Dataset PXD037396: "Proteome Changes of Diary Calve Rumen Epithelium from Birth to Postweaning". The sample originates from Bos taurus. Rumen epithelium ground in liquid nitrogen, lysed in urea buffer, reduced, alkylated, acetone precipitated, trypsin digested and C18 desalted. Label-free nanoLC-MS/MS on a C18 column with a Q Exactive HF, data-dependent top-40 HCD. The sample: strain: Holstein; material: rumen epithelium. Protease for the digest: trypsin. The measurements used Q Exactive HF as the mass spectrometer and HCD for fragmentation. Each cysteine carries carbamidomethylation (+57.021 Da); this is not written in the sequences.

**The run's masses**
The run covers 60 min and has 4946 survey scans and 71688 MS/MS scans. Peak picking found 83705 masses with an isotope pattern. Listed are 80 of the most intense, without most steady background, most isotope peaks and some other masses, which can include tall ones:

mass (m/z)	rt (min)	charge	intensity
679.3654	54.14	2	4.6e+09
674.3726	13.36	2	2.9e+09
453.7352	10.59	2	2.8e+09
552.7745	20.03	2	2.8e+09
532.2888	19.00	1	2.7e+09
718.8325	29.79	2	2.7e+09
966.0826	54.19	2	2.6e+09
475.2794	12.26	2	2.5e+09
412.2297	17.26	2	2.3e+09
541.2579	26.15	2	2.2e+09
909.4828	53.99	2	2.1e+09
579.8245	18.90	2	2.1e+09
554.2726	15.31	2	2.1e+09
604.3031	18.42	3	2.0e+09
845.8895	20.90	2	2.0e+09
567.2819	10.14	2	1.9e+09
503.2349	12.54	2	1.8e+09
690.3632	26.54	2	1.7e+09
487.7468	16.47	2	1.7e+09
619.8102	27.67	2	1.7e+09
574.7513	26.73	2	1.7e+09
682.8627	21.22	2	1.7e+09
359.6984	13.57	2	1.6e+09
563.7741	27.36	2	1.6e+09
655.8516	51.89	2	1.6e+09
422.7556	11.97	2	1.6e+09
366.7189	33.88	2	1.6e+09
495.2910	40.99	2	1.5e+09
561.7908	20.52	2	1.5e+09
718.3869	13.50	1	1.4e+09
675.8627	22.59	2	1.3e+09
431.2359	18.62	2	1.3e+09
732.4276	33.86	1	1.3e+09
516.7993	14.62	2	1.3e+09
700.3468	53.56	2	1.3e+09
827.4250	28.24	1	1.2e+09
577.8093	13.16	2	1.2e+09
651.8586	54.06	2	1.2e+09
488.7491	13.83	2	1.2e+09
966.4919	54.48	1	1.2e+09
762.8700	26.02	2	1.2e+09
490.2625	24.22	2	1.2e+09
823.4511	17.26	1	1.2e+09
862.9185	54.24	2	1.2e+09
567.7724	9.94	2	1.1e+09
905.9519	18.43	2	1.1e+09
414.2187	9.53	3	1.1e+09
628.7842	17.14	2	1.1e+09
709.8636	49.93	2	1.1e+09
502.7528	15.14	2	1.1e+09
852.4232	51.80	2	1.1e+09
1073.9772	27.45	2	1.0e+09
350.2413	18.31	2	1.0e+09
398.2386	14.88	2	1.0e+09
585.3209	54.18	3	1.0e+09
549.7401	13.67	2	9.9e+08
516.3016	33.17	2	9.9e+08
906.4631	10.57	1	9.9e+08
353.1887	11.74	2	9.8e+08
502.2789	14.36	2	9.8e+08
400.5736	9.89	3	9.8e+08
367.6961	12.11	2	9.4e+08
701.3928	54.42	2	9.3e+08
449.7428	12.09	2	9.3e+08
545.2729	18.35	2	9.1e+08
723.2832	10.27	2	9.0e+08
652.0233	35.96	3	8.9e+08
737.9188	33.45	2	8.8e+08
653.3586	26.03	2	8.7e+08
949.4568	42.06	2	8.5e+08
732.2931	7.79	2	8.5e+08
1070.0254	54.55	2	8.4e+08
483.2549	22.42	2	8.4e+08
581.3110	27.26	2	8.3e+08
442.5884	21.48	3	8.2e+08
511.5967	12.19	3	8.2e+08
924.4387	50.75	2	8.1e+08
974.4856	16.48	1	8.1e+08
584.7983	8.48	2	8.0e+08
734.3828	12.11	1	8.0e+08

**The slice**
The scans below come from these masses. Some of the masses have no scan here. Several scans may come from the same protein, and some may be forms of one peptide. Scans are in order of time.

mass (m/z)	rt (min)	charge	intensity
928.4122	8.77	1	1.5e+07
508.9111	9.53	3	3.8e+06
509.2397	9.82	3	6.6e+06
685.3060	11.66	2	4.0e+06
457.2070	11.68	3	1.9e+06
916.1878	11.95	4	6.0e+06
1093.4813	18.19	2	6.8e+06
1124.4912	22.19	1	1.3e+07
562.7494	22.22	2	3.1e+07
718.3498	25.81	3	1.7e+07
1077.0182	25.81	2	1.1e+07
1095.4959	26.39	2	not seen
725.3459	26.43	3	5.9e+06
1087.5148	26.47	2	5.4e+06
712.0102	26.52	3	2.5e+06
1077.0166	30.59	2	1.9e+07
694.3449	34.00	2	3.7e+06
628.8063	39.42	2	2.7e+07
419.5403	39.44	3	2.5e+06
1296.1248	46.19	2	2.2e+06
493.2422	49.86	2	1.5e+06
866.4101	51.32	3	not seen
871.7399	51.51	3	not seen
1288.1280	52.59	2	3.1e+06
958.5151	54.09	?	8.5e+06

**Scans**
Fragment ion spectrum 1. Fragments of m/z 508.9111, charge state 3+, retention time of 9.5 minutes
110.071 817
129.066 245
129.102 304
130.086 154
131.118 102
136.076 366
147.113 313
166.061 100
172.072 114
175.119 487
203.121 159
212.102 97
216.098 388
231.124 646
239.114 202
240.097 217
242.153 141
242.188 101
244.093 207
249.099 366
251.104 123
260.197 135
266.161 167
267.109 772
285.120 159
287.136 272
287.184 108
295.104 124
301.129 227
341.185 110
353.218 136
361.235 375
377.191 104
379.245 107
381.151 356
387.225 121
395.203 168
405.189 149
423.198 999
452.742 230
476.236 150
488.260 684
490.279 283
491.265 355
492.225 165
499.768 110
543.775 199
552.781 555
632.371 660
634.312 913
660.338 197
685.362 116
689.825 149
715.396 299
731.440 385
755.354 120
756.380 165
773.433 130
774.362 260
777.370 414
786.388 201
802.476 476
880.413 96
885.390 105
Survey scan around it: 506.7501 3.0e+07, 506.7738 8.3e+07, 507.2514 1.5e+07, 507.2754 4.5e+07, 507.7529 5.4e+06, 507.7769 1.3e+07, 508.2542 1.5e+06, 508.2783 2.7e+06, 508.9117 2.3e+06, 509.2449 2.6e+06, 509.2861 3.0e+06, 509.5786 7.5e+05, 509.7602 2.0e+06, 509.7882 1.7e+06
Fragment matches: 175.119: y1, 287.184: y4(2+), 773.433: y6, 387.225: y6(2+), 452.742: y7(2+), 488.260: y8(2+), 552.781: y9(2+), 634.312: y10(2+), 543.775: y9-H2O(2+), 689.825: y11-NH3(2+), 240.097: b2-H2O, 136.076: imm Y
Possible sequences:
1) EQYEAMAEKNRR, almost certain, 99%
Probably mixed in: TNAVSEIKR, 2+, precursor 509.28. Ions: 216.098: b2, 287.136: b3, 632.371: y5, 731.440: y6, 802.476: y7

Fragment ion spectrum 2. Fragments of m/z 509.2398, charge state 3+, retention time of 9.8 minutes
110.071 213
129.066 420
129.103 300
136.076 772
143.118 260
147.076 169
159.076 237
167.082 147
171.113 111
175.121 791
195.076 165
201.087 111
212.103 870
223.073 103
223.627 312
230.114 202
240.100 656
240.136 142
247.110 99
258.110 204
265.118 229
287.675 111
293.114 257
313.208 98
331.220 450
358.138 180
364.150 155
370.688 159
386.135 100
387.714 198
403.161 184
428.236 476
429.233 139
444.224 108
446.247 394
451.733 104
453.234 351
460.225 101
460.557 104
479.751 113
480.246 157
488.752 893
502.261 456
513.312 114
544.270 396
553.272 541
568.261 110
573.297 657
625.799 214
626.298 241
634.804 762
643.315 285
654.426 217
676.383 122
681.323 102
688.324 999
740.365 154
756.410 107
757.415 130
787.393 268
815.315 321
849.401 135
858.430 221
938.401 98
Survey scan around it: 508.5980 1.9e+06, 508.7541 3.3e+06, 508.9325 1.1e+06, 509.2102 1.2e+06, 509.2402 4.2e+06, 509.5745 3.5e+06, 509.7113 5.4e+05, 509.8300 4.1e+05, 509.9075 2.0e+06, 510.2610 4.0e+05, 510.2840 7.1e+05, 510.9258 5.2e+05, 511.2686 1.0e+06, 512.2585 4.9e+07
Relative to scan 1, the neutral mass is about 0.99 Da heavier. Recurring here: scan 1's y1. Shifted by that mass, divided by the ion's charge: that scan's y4(2+) to 287.675, y6(2+) to 387.714, y7(2+) to 453.234, y8(2+) to 488.752, y9(2+) to 553.272.
Fragment matches: 175.121: y1, 331.220: y2, 446.247: y3, 223.627: y3(2+), 287.675: y4(2+), 387.714: y6(2+), 453.234: y7(2+), 488.752: y8(2+), 553.272: y9(2+), 634.804: y10(2+), 258.110: b2, 313.208: y2-H2O, 428.236: y3-H2O, 756.410: y6-H2O, 444.224: y7-H2O(2+), 479.751: y8-H2O(2+), 480.246: y8-NH3(2+), 544.270: y9-H2O(2+), 625.799: y10-H2O(2+), 626.298: y10-NH3(2+), 240.100: b2-H2O, 403.161: b3-H2O, 230.114: a2, 201.087: internal EA, 265.118: internal YE-CO, 293.114: internal YE, 364.150: internal YEA, 460.225: internal MAEK, 136.076: imm Y
Possible sequences:
1) EQYEAMAEKN(+0.98)RR, almost certain, 99%

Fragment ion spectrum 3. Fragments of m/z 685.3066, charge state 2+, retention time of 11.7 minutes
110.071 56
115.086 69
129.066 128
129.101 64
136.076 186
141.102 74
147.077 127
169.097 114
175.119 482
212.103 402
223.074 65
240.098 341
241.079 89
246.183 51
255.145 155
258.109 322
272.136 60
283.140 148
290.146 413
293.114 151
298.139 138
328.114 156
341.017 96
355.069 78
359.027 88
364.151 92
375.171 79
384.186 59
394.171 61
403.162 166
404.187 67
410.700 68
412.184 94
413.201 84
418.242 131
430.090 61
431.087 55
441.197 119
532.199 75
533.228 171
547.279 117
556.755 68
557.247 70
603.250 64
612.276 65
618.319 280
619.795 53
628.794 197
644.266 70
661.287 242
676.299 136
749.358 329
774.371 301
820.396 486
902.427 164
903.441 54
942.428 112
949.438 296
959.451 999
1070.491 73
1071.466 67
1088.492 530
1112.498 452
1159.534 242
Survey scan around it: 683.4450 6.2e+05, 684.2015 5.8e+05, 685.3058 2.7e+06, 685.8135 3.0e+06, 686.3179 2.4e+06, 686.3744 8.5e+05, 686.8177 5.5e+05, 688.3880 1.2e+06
Relative to scan 2, the neutral mass is about 156.10 Da lighter. The peaks in common include scan 2's b2 and y1. Shifted by that mass, divided by the ion's charge: scan 2's y3 to 290.146 (y2 here), y8(2+) to 410.700 (y7(2+) here), y10(2+) to 556.755 (y9(2+) here).
Fragment matches: 175.119: y1, 290.146: y2, 418.242: y3, 547.279: y4, 618.319: y5, 749.358: y6, 820.396: y7, 410.700: y7(2+), 949.438: y8, 1112.498: y9, 556.755: y9(2+), 258.109: b2, 272.136: y2-H2O, 612.276: y10-NH3(2+), 240.098: b2-H2O, 241.079: b2-NH3, 403.162: b3-H2O, 532.199: b4-H2O, 676.299: prec-H2O(2+), 293.114: internal YE, 364.151: internal YEA, 136.076: imm Y
Possible sequences:
1) EQYEAMAEKN(+0.98)R, almost certain, 99%

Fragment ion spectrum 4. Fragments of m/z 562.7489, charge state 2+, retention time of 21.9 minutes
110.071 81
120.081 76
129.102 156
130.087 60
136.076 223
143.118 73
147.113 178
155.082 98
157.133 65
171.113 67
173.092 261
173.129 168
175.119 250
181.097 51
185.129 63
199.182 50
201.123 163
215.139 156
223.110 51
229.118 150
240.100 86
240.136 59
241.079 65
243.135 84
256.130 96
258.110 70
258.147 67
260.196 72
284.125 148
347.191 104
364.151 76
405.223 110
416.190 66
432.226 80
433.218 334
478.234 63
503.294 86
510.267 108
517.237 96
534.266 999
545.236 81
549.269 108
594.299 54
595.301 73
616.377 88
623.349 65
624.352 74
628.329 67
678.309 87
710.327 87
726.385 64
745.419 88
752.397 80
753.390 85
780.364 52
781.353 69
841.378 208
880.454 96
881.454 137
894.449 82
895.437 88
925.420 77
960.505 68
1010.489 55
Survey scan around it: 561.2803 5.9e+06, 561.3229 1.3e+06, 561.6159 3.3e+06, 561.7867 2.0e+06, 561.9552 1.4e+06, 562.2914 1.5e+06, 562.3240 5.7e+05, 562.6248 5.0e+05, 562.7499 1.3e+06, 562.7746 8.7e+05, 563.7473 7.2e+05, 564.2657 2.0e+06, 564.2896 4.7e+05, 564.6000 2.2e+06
Fragment matches: 147.113: y1, 347.191: y3, 478.234: y4, 549.269: y5, 678.309: y6, 841.378: y7, 284.125: b2, 129.102: y1-H2O, 130.087: y1-NH3, 258.147: y2-H2O, 256.130: a2, 136.076: imm Y
Possible sequences:
1) (+26.02)-EQYEAMAEK, highly likely, 90%

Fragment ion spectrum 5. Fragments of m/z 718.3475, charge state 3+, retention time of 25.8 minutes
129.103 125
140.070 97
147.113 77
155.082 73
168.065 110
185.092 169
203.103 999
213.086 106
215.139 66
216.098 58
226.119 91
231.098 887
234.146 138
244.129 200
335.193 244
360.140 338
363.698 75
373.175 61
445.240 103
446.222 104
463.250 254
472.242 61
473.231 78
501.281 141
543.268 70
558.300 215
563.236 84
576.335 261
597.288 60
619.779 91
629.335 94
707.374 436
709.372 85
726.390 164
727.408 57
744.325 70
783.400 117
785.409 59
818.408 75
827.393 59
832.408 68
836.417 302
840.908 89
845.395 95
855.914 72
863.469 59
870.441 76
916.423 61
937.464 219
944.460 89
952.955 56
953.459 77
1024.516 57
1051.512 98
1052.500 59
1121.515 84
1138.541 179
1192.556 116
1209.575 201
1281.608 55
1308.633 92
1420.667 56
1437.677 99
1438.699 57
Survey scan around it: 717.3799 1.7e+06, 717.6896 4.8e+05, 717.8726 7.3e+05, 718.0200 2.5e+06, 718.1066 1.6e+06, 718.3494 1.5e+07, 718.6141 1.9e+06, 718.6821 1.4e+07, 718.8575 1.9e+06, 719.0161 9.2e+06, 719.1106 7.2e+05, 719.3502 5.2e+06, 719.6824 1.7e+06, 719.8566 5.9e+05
Fragment matches: 147.113: y1, 234.146: y2, 335.193: y3, 463.250: y4, 576.335: y5, 707.374: y6, 836.417: y7, 937.464: y8, 1051.512: y9, 1138.541: y10, 1209.575: y11, 1308.633: y12, 1437.677: y13, 783.400: y14(2+), 840.908: y15(2+), 231.098: b2, 360.140: b3, 473.231: b4, 845.395: b7, 944.460: b8, 129.103: y1-H2O, 445.240: y4-H2O, 446.222: y4-NH3, 818.408: y7-H2O, 1121.515: y10-NH3, 1192.556: y11-NH3, 1420.667: y13-NH3, 832.408: y15-NH3(2+), 952.955: y17-H2O(2+), 953.459: y17-NH3(2+), 213.086: b2-H2O, 203.103: a2, 216.098: internal NT, 244.129: internal N(+0.98)K, 373.175: internal N(+0.98)KE, 472.242: internal N(+0.98)KEV
Possible sequences:
1) TEELN(+0.98)KEVASNTEMIQTSK, highly likely, 95%

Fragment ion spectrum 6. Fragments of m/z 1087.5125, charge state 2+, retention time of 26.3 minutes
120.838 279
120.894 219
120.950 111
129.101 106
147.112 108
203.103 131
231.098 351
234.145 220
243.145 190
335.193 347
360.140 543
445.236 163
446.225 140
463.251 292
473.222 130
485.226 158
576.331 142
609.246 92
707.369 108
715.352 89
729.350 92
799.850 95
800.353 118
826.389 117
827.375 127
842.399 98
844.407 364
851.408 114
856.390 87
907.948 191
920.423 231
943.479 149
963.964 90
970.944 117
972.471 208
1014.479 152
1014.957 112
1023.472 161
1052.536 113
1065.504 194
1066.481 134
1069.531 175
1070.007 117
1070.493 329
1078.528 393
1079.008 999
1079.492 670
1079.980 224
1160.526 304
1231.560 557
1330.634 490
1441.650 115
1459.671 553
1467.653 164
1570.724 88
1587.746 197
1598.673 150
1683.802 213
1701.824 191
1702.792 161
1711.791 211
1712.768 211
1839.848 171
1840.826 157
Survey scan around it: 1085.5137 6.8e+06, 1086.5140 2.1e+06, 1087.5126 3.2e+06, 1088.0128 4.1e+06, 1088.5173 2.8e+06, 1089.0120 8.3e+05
Compared with scan 5, the neutral mass is about 20.99 Da heavier. Shared peaks include scan 5's b3, b4, y1, y2, y3, y4, y5 and y6. Moved by the same mass, divided by the ion's charge: scan 5's y15(2+) to 851.408.
Fragment matches: 147.112: y1, 234.145: y2, 335.193: y3, 463.251: y4, 576.331: y5, 707.369: y6, 1160.526: y10, 1231.560: y11, 1330.634: y12, 1459.671: y13, 1587.746: y14, 1701.824: y15, 851.408: y15(2+), 907.948: y16(2+), 972.471: y17(2+), 231.098: b2, 360.140: b3, 473.222: b4, 715.352: b6, 844.407: b7, 943.479: b8, 1467.653: b13, 1598.673: b14, 799.850: b14(2+), 1711.791: b15, 856.390: b15(2+), 1839.848: b16, 920.423: b16(2+), 970.944: b17(2+), 1014.479: b18(2+), 129.101: y1-H2O, 445.236: y4-H2O, 446.225: y4-NH3, 1441.650: y13-H2O, 1570.724: y14-NH3, 1683.802: y15-H2O, 842.399: y15-H2O(2+), 963.964: y17-NH3(2+), 826.389: b7-H2O, 827.375: b7-NH3, 203.103: a2, 1078.528: prec-H2O(2+), 1079.008: prec-NH3(2+), 243.145: internal NK, 800.353: b14(2+) 13C
Possible sequences:
1) TEELNKEVASNTEMIQTSK with a sodium ion in place of a proton (+21.982 Da) (unlocalised), highly likely, 90%

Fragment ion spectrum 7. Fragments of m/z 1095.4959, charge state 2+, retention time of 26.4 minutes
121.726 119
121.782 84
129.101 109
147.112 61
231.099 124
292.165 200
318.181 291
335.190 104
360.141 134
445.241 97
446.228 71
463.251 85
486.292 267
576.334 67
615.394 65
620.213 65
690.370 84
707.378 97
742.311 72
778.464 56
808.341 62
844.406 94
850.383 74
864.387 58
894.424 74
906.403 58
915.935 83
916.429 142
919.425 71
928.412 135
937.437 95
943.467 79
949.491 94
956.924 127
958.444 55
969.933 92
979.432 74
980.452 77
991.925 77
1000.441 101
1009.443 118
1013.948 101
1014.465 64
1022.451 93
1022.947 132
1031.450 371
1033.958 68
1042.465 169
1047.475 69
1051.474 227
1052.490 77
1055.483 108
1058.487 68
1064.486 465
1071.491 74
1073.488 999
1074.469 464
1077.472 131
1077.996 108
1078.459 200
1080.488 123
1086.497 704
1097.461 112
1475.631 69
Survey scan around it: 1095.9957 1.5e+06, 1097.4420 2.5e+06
Relative to scan 6, the neutral mass is about 15.97 Da heavier. The peaks in common include scan 6's b3, b7, b8, y1, y3, y4, y5 and y6. Shifted by that mass, divided by the ion's charge: scan 6's b15(2+) to 864.387, b16(2+) to 928.412, b18(2+) to 1022.451, y13 to 1475.631, y16(2+) to 915.935.
Fragment matches: 147.112: y1, 335.190: y3, 463.251: y4, 576.334: y5, 707.378: y6, 1475.631: y13, 915.935: y16(2+), 980.452: y17(2+), 231.099: b2, 360.141: b3, 844.406: b7, 943.467: b8, 742.311: b13(2+), 864.387: b15(2+), 928.412: b16(2+), 1022.451: b18(2+), 129.101: y1-H2O, 445.241: y4-H2O, 446.228: y4-NH3, 850.383: y15-H2O(2+), 969.933: b17-H2O(2+), 1013.948: b18-NH3(2+), 1086.497: prec-H2O(2+), 1022.947: b18(2+) 13C
Possible sequences:
1) TEELNKEVASNTEMIQTSK plus a calcium ion in place of two protons (+37.947 Da), site not determined, highly likely, 90%

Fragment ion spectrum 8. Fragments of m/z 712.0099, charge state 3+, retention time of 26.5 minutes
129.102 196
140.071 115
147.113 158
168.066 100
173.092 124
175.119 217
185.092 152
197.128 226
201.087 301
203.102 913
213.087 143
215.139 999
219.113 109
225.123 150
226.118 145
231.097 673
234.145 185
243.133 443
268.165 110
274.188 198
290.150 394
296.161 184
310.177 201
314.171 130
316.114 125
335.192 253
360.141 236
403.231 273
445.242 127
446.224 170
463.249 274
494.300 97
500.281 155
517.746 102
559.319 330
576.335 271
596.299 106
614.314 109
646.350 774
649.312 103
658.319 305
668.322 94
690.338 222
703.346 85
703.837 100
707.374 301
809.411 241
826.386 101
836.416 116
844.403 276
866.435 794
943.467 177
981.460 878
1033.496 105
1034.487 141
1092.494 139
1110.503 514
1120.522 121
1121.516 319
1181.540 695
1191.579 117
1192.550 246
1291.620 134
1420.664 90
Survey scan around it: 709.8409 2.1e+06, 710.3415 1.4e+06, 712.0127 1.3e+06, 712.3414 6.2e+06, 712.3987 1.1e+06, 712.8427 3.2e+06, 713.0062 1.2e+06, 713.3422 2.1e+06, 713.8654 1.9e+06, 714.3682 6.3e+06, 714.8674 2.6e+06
Compared with scan 5, the neutral mass is about 19.01 Da lighter. Shared peaks include scan 5's b3, y1, y2, y3, y4, y5, y6 and y7.
Fragment matches: 147.113: y1, 234.145: y2, 335.192: y3, 463.249: y4, 576.335: y5, 707.374: y6, 836.416: y7, 1033.496: y9, 1120.522: y10, 1191.579: y11, 231.097: b2, 360.141: b3, 844.403: b7, 943.467: b8, 129.102: y1-H2O, 445.242: y4-H2O, 446.224: y4-NH3, 213.087: b2-H2O, 826.386: b7-H2O, 203.102: a2
Possible sequences:
1) TEELNKEVASNT(-18.01)EMIQTSK, about even, 55%
2) TEELNKEVAS(-18.01)NTEMIQTSK, less likely, 30%
Positional isomers that this scan does not fully resolve.

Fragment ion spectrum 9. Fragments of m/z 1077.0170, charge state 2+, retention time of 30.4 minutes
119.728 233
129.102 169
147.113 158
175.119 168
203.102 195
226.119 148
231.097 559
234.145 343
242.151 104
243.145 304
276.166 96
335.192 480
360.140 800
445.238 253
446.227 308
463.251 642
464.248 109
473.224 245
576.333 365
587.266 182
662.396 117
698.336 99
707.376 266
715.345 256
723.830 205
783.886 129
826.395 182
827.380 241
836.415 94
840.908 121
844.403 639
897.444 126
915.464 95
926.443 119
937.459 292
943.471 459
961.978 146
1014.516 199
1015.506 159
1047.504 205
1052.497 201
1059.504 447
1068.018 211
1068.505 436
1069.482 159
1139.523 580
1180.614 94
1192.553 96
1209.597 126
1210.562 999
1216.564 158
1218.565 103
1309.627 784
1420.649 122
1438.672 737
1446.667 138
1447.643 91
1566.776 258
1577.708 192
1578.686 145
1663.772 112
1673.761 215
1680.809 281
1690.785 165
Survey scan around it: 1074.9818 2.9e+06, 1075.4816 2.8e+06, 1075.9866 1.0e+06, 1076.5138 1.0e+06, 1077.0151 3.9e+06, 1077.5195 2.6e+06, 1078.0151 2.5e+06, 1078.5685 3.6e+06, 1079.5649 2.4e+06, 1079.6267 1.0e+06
The same neutral mass as scan 5, at another charge, but 5 min later. A modification may sit on another residue here, which would move the fragments between the two sites. Shared peaks include scan 5's y2, y3, y4, y5, y6, y7, y8 and y15(2+).
Fragment matches: 147.113: y1, 234.145: y2, 335.192: y3, 463.251: y4, 576.333: y5, 707.376: y6, 836.415: y7, 937.459: y8, 1052.497: y9, 1139.523: y10, 1210.562: y11, 1309.627: y12, 1438.672: y13, 1566.776: y14, 783.886: y14(2+), 1680.809: y15, 840.908: y15(2+), 897.444: y16(2+), 961.978: y17(2+), 231.097: b2, 360.140: b3, 473.224: b4, 587.266: b5, 844.403: b7, 943.471: b8, 1014.516: b9, 1216.564: b11, 1446.667: b13, 723.830: b13(2+), 1577.708: b14, 1690.785: b15, 129.102: y1-H2O, 445.238: y4-H2O, 446.227: y4-NH3, 1192.553: y11-H2O, 1420.649: y13-H2O, 1663.772: y15-NH3, 698.336: b6-NH3, 826.395: b7-H2O, 827.380: b7-NH3, 926.443: b8-NH3, 1673.761: b15-NH3, 203.102: a2, 1068.018: prec-H2O(2+), 1068.505: prec-NH3(2+), 242.151: internal IQ, 243.145: internal NK
Possible sequences:
1) TEELNKEVASN(+0.98)TEMIQTSK, almost certain, 99%

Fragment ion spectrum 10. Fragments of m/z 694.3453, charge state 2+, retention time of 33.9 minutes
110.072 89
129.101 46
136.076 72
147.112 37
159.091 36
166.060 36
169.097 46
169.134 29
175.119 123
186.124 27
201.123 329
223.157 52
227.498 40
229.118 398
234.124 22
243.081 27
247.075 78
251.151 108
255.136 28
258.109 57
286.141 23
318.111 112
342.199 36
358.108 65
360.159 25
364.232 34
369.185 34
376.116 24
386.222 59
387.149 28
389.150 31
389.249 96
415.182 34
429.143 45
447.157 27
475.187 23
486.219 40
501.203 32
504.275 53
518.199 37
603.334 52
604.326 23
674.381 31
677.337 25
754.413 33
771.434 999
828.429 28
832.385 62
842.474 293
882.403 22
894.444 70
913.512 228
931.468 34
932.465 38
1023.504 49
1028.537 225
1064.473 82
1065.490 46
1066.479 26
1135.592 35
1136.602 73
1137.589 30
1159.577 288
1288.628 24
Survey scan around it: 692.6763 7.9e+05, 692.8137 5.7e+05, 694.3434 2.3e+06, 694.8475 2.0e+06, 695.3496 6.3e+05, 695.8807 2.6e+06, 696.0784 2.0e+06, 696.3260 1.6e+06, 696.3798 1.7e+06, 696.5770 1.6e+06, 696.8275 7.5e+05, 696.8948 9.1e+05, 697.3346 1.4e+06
Fragment matches: 175.119: y1, 389.249: y3, 504.275: y4, 674.381: y6, 771.434: y7, 386.222: y7(2+), 842.474: y8, 913.512: y9, 1028.537: y10, 1159.577: y11, 1288.628: y12, 229.118: b2, 360.159: b3, 475.187: b4, 754.413: y7-NH3, 201.123: a2, 169.097: internal AP, 247.075: internal MD, 258.109: internal DAA, 286.141: internal AVD, 318.111: internal MDA, 358.108: internal EMD-H2O, 376.116: internal EMD, 389.150: internal MDAA, 447.157: internal EMDA
Possible sequences:
1) VEMDAAPAVDLTR, almost certain, 99%

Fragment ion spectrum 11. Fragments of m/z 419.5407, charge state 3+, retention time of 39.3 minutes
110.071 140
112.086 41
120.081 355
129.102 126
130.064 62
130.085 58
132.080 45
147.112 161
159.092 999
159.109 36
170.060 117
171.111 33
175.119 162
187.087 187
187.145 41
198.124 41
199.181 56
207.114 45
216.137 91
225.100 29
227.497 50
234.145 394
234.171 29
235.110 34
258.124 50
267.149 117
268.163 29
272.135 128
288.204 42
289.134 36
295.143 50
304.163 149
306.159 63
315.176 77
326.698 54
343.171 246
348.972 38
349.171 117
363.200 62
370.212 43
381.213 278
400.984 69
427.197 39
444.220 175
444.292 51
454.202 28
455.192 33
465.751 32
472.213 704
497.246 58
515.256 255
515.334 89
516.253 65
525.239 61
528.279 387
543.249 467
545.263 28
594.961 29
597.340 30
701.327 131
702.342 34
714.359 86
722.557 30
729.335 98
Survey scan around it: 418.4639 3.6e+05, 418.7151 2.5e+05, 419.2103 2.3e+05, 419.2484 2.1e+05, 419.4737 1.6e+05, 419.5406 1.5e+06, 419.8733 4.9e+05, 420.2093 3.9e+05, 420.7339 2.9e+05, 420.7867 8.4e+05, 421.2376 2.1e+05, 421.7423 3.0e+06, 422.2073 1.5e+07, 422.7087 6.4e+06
Fragment matches: 147.112: y1, 234.145: y2, 381.213: y3, 528.279: y4, 714.359: y5, 272.135: b2, 343.171: b3, 472.213: b4, 543.249: b5, 729.335: b6, 129.102: y1-H2O, 130.085: y1-NH3, 216.137: y2-H2O, 363.200: y3-H2O, 349.171: y5-NH3(2+), 454.202: b4-H2O, 455.192: b4-NH3, 525.239: b5-H2O, 315.176: a3, 444.220: a4, 515.256: a5, 258.124: internal AW, 267.149: internal FF-CO, 295.143: internal FF, 112.086: imm R-NH3, 120.081: imm F, 159.092: imm W
Possible sequences:
1) RDAEAWFFSK, almost certain, 99%

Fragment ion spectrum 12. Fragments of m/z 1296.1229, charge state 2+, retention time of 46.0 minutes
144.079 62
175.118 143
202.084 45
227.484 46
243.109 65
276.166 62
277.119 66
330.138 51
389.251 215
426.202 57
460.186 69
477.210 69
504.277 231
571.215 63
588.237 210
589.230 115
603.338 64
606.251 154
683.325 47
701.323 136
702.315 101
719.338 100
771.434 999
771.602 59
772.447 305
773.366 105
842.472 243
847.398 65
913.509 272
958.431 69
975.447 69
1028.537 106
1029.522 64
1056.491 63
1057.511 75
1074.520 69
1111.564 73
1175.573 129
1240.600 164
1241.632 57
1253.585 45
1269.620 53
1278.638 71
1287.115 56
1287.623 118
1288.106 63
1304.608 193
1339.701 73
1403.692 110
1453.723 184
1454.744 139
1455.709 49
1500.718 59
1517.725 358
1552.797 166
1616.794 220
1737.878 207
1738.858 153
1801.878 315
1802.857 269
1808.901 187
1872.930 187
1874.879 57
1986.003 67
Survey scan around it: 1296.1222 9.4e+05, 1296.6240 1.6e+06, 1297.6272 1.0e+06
Relative to scan 10, the neutral mass is about 1203.56 Da heavier. The peaks in common include that scan's y1, y3, y4, y7, y8, y9 and y10.
Fragment matches: 175.118: y1, 276.166: y2, 389.251: y3, 504.277: y4, 603.338: y5, 771.434: y7, 842.472: y8, 913.509: y9, 1028.537: y10, 1175.573: y11, 1304.608: y12, 1403.692: y13, 1517.725: y14, 1616.794: y15, 1801.878: y17, 1872.930: y18, 1986.003: y19, 1057.511: y20(2+), 277.119: b2, 606.251: b5, 719.338: b6, 847.398: b8, 975.447: b9, 1074.520: b10, 1287.623: b12, 1453.723: y14-CH4SO, 1500.718: y14-NH3, 1552.797: y15-CH4SO, 1737.878: y17-CH4SO, 1808.901: y18-CH4SO, 460.186: b4-H2O, 588.237: b5-H2O, 589.230: b5-NH3, 701.323: b6-H2O, 702.315: b6-NH3, 958.431: b9-NH3, 1269.620: b12-H2O, 1287.115: prec-H2O(2+), 202.084: internal SN, 243.109: internal NQ, 330.138: internal SNQ, 477.210: internal FSNQ
Possible sequences:
1) EFSNQLAGQVNVEM(+15.99)DAAPAVDLTR, almost certain, 99%

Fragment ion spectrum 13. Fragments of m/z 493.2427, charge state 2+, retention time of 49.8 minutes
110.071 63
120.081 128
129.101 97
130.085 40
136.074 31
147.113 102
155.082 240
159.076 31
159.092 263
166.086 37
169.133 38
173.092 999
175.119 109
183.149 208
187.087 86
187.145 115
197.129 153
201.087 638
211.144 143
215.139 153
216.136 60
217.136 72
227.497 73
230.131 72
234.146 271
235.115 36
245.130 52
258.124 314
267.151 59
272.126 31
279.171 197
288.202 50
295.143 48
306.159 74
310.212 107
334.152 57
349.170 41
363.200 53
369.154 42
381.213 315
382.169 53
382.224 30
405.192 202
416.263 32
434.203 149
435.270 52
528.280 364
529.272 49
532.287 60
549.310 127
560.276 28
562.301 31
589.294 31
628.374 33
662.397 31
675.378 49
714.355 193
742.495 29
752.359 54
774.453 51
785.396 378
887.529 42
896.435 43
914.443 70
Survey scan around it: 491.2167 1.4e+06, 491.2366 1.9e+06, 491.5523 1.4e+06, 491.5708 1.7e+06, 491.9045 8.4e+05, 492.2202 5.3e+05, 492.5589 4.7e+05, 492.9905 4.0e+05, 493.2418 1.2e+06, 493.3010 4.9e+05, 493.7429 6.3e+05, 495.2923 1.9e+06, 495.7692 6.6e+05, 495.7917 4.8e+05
Against scan 11, the neutral mass is about 271.13 Da lighter. Shared peaks include scan 11's y1, y2, y3, y4 and y5. Shifted by that mass: scan 11's b4 to 201.087 (b2 here), b5 to 272.126 (b3 here).
Fragment matches: 147.113: y1, 234.146: y2, 381.213: y3, 528.280: y4, 714.355: y5, 785.396: y6, 914.443: y7, 201.087: b2, 272.126: b3, 129.101: y1-H2O, 130.085: y1-NH3, 216.136: y2-H2O, 363.200: y3-H2O, 349.170: y5-NH3(2+), 896.435: y7-H2O, 173.092: a2, 230.131: internal AW-CO, 258.124: internal AW, 267.151: internal FF-CO, 295.143: internal FF, 405.192: internal AWF, 120.081: imm F, 159.092: imm W
Possible sequences:
1) AEAWFFSK, almost certain, 99%

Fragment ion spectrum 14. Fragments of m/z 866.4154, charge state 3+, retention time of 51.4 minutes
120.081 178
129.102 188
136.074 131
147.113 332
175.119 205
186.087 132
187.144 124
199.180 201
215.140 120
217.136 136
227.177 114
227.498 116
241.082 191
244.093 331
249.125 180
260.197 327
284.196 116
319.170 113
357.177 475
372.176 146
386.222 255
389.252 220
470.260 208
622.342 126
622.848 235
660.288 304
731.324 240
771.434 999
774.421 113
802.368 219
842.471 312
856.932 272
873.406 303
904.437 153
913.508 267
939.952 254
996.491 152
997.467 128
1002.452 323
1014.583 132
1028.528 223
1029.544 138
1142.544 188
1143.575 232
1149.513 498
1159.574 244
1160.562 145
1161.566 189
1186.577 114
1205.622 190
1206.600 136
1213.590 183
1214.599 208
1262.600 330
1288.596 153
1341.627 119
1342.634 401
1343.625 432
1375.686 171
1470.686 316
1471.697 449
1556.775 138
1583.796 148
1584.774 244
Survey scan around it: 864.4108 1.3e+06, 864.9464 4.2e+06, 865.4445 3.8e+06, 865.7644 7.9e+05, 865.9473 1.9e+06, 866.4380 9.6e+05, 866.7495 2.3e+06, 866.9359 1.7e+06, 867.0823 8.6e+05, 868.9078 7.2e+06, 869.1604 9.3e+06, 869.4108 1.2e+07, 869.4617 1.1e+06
Fragment matches: 175.119: y1, 389.252: y3, 771.434: y7, 386.222: y7(2+), 842.471: y8, 913.508: y9, 1028.528: y10, 1159.574: y11, 904.437: y17(2+), 939.952: y18(2+), 996.491: y19(2+), 1142.544: y11-NH3, 249.125: a2, 120.081: imm F
Possible sequences:
1) EFSNQLAGQVNVEMDAAPAVDLTR and a sodium ion in place of a proton (+21.982 Da), position not fixed by the fragments, about even, 40%

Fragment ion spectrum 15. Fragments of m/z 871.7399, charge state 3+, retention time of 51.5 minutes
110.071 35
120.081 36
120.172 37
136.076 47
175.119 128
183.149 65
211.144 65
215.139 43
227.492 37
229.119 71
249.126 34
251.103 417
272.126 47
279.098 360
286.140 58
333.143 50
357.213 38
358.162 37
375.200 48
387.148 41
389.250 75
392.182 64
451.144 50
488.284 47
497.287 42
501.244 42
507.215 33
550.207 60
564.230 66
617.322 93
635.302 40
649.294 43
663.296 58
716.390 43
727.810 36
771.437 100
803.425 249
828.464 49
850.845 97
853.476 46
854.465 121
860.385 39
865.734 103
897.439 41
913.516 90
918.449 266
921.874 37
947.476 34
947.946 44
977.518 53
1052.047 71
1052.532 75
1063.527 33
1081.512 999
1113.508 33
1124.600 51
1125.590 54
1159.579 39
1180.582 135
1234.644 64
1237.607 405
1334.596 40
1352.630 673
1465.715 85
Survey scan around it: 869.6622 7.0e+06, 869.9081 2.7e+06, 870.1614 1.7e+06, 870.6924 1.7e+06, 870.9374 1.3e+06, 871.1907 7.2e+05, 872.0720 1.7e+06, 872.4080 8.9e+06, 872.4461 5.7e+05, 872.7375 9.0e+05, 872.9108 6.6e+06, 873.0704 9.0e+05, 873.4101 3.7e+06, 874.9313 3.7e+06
Fragment matches: none
Possible sequences: unknown

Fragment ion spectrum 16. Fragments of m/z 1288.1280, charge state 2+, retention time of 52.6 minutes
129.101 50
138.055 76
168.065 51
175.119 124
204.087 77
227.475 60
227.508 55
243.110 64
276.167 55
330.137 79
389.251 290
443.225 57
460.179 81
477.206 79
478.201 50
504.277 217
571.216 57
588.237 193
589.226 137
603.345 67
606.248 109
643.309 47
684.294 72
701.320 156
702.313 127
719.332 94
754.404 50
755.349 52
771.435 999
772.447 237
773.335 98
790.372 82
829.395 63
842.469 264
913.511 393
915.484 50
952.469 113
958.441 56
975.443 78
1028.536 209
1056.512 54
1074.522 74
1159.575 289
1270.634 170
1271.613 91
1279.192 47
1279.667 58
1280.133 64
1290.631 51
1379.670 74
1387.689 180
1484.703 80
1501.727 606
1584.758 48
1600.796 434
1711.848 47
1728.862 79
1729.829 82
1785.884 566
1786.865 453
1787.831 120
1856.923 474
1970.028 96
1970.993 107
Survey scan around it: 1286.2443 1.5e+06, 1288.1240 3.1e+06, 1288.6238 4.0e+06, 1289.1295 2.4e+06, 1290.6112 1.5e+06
Compared with scan 12, the neutral mass is about 15.99 Da lighter. The peaks in common include that scan's y2, y3, y4, y5, y7, y8, y9 and y10. Shifted by that mass: that scan's y11 to 1159.575, y13 to 1387.689, y14 to 1501.727, y15 to 1600.796, y17 to 1785.884.
Fragment matches: 175.119: y1, 276.167: y2, 389.251: y3, 504.277: y4, 603.345: y5, 771.435: y7, 842.469: y8, 913.511: y9, 1028.536: y10, 1159.575: y11, 1387.689: y13, 1501.727: y14, 1600.796: y15, 1728.862: y16, 1785.884: y17, 1856.923: y18, 606.248: b5, 719.332: b6, 790.372: b7, 975.443: b9, 1074.522: b10, 754.404: y7-NH3, 1484.703: y14-NH3, 1711.848: y16-NH3, 460.179: b4-H2O, 588.237: b5-H2O, 589.226: b5-NH3, 701.320: b6-H2O, 702.313: b6-NH3, 1056.512: b10-H2O, 243.110: internal NQ, 443.225: internal SNQL, 477.206: internal FSNQ
Possible sequences:
1) EFSNQLAGQVNVEMDAAPAVDLTR, almost certain, 99%

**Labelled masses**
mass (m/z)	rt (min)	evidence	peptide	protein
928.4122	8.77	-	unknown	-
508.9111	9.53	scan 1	EQYEAMAEKNRR	KRT15
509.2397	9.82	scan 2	EQYEAMAEKN(+0.98)RR	KRT15
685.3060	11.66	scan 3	EQYEAMAEKN(+0.98)R	KRT15
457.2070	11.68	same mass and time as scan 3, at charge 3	EQYEAMAEKN(+0.98)R	KRT15
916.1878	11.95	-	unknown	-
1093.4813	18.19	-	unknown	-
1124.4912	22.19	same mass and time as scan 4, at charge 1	(+26.02)-EQYEAMAEK	KRT15
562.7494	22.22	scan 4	(+26.02)-EQYEAMAEK	KRT15
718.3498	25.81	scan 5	TEELN(+0.98)KEVASNTEMIQTSK	KRT15
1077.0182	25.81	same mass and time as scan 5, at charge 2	TEELN(+0.98)KEVASNTEMIQTSK	KRT15
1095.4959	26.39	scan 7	TEELNKEVASNTEMIQTSK and a calcium ion in place of two protons (+37.947 Da), position not fixed by the fragments	KRT15
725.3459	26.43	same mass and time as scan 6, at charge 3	TEELNKEVASNTEMIQTSK and a sodium ion in place of a proton (+21.982 Da), position not fixed by the fragments	KRT15
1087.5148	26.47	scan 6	TEELNKEVASNTEMIQTSK with a sodium ion in place of a proton (+21.982 Da); the site is not settled	KRT15
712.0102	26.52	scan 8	TEELNKEVASNT(-18.01)EMIQTSK (site uncertain)	KRT15
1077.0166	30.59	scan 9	TEELNKEVASN(+0.98)TEMIQTSK	KRT15
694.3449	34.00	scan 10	VEMDAAPAVDLTR	KRT15
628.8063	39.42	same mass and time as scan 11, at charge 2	RDAEAWFFSK	KRT15
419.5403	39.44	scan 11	RDAEAWFFSK	KRT15
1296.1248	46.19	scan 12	EFSNQLAGQVNVEM(+15.99)DAAPAVDLTR	KRT15
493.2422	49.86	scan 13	AEAWFFSK	KRT15
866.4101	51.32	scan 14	EFSNQLAGQVNVEMDAAPAVDLTR with a sodium ion in place of a proton (+21.982 Da); the site is not settled (only a guess)	KRT15, if the peptide is right
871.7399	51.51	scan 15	unknown	-
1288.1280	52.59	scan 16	EFSNQLAGQVNVEMDAAPAVDLTR	KRT15
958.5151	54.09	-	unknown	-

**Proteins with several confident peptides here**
- Scans 1, 2, 3, 4, 5, 6, 7, 8, 9, 10, 11, 12, 13 and 16: 8 peptides of KRT15 protein (KRT15, Q17QL7). These scans cover residues 248-271 and 278-317 of its 453 residues. Scan 14 may belong here too.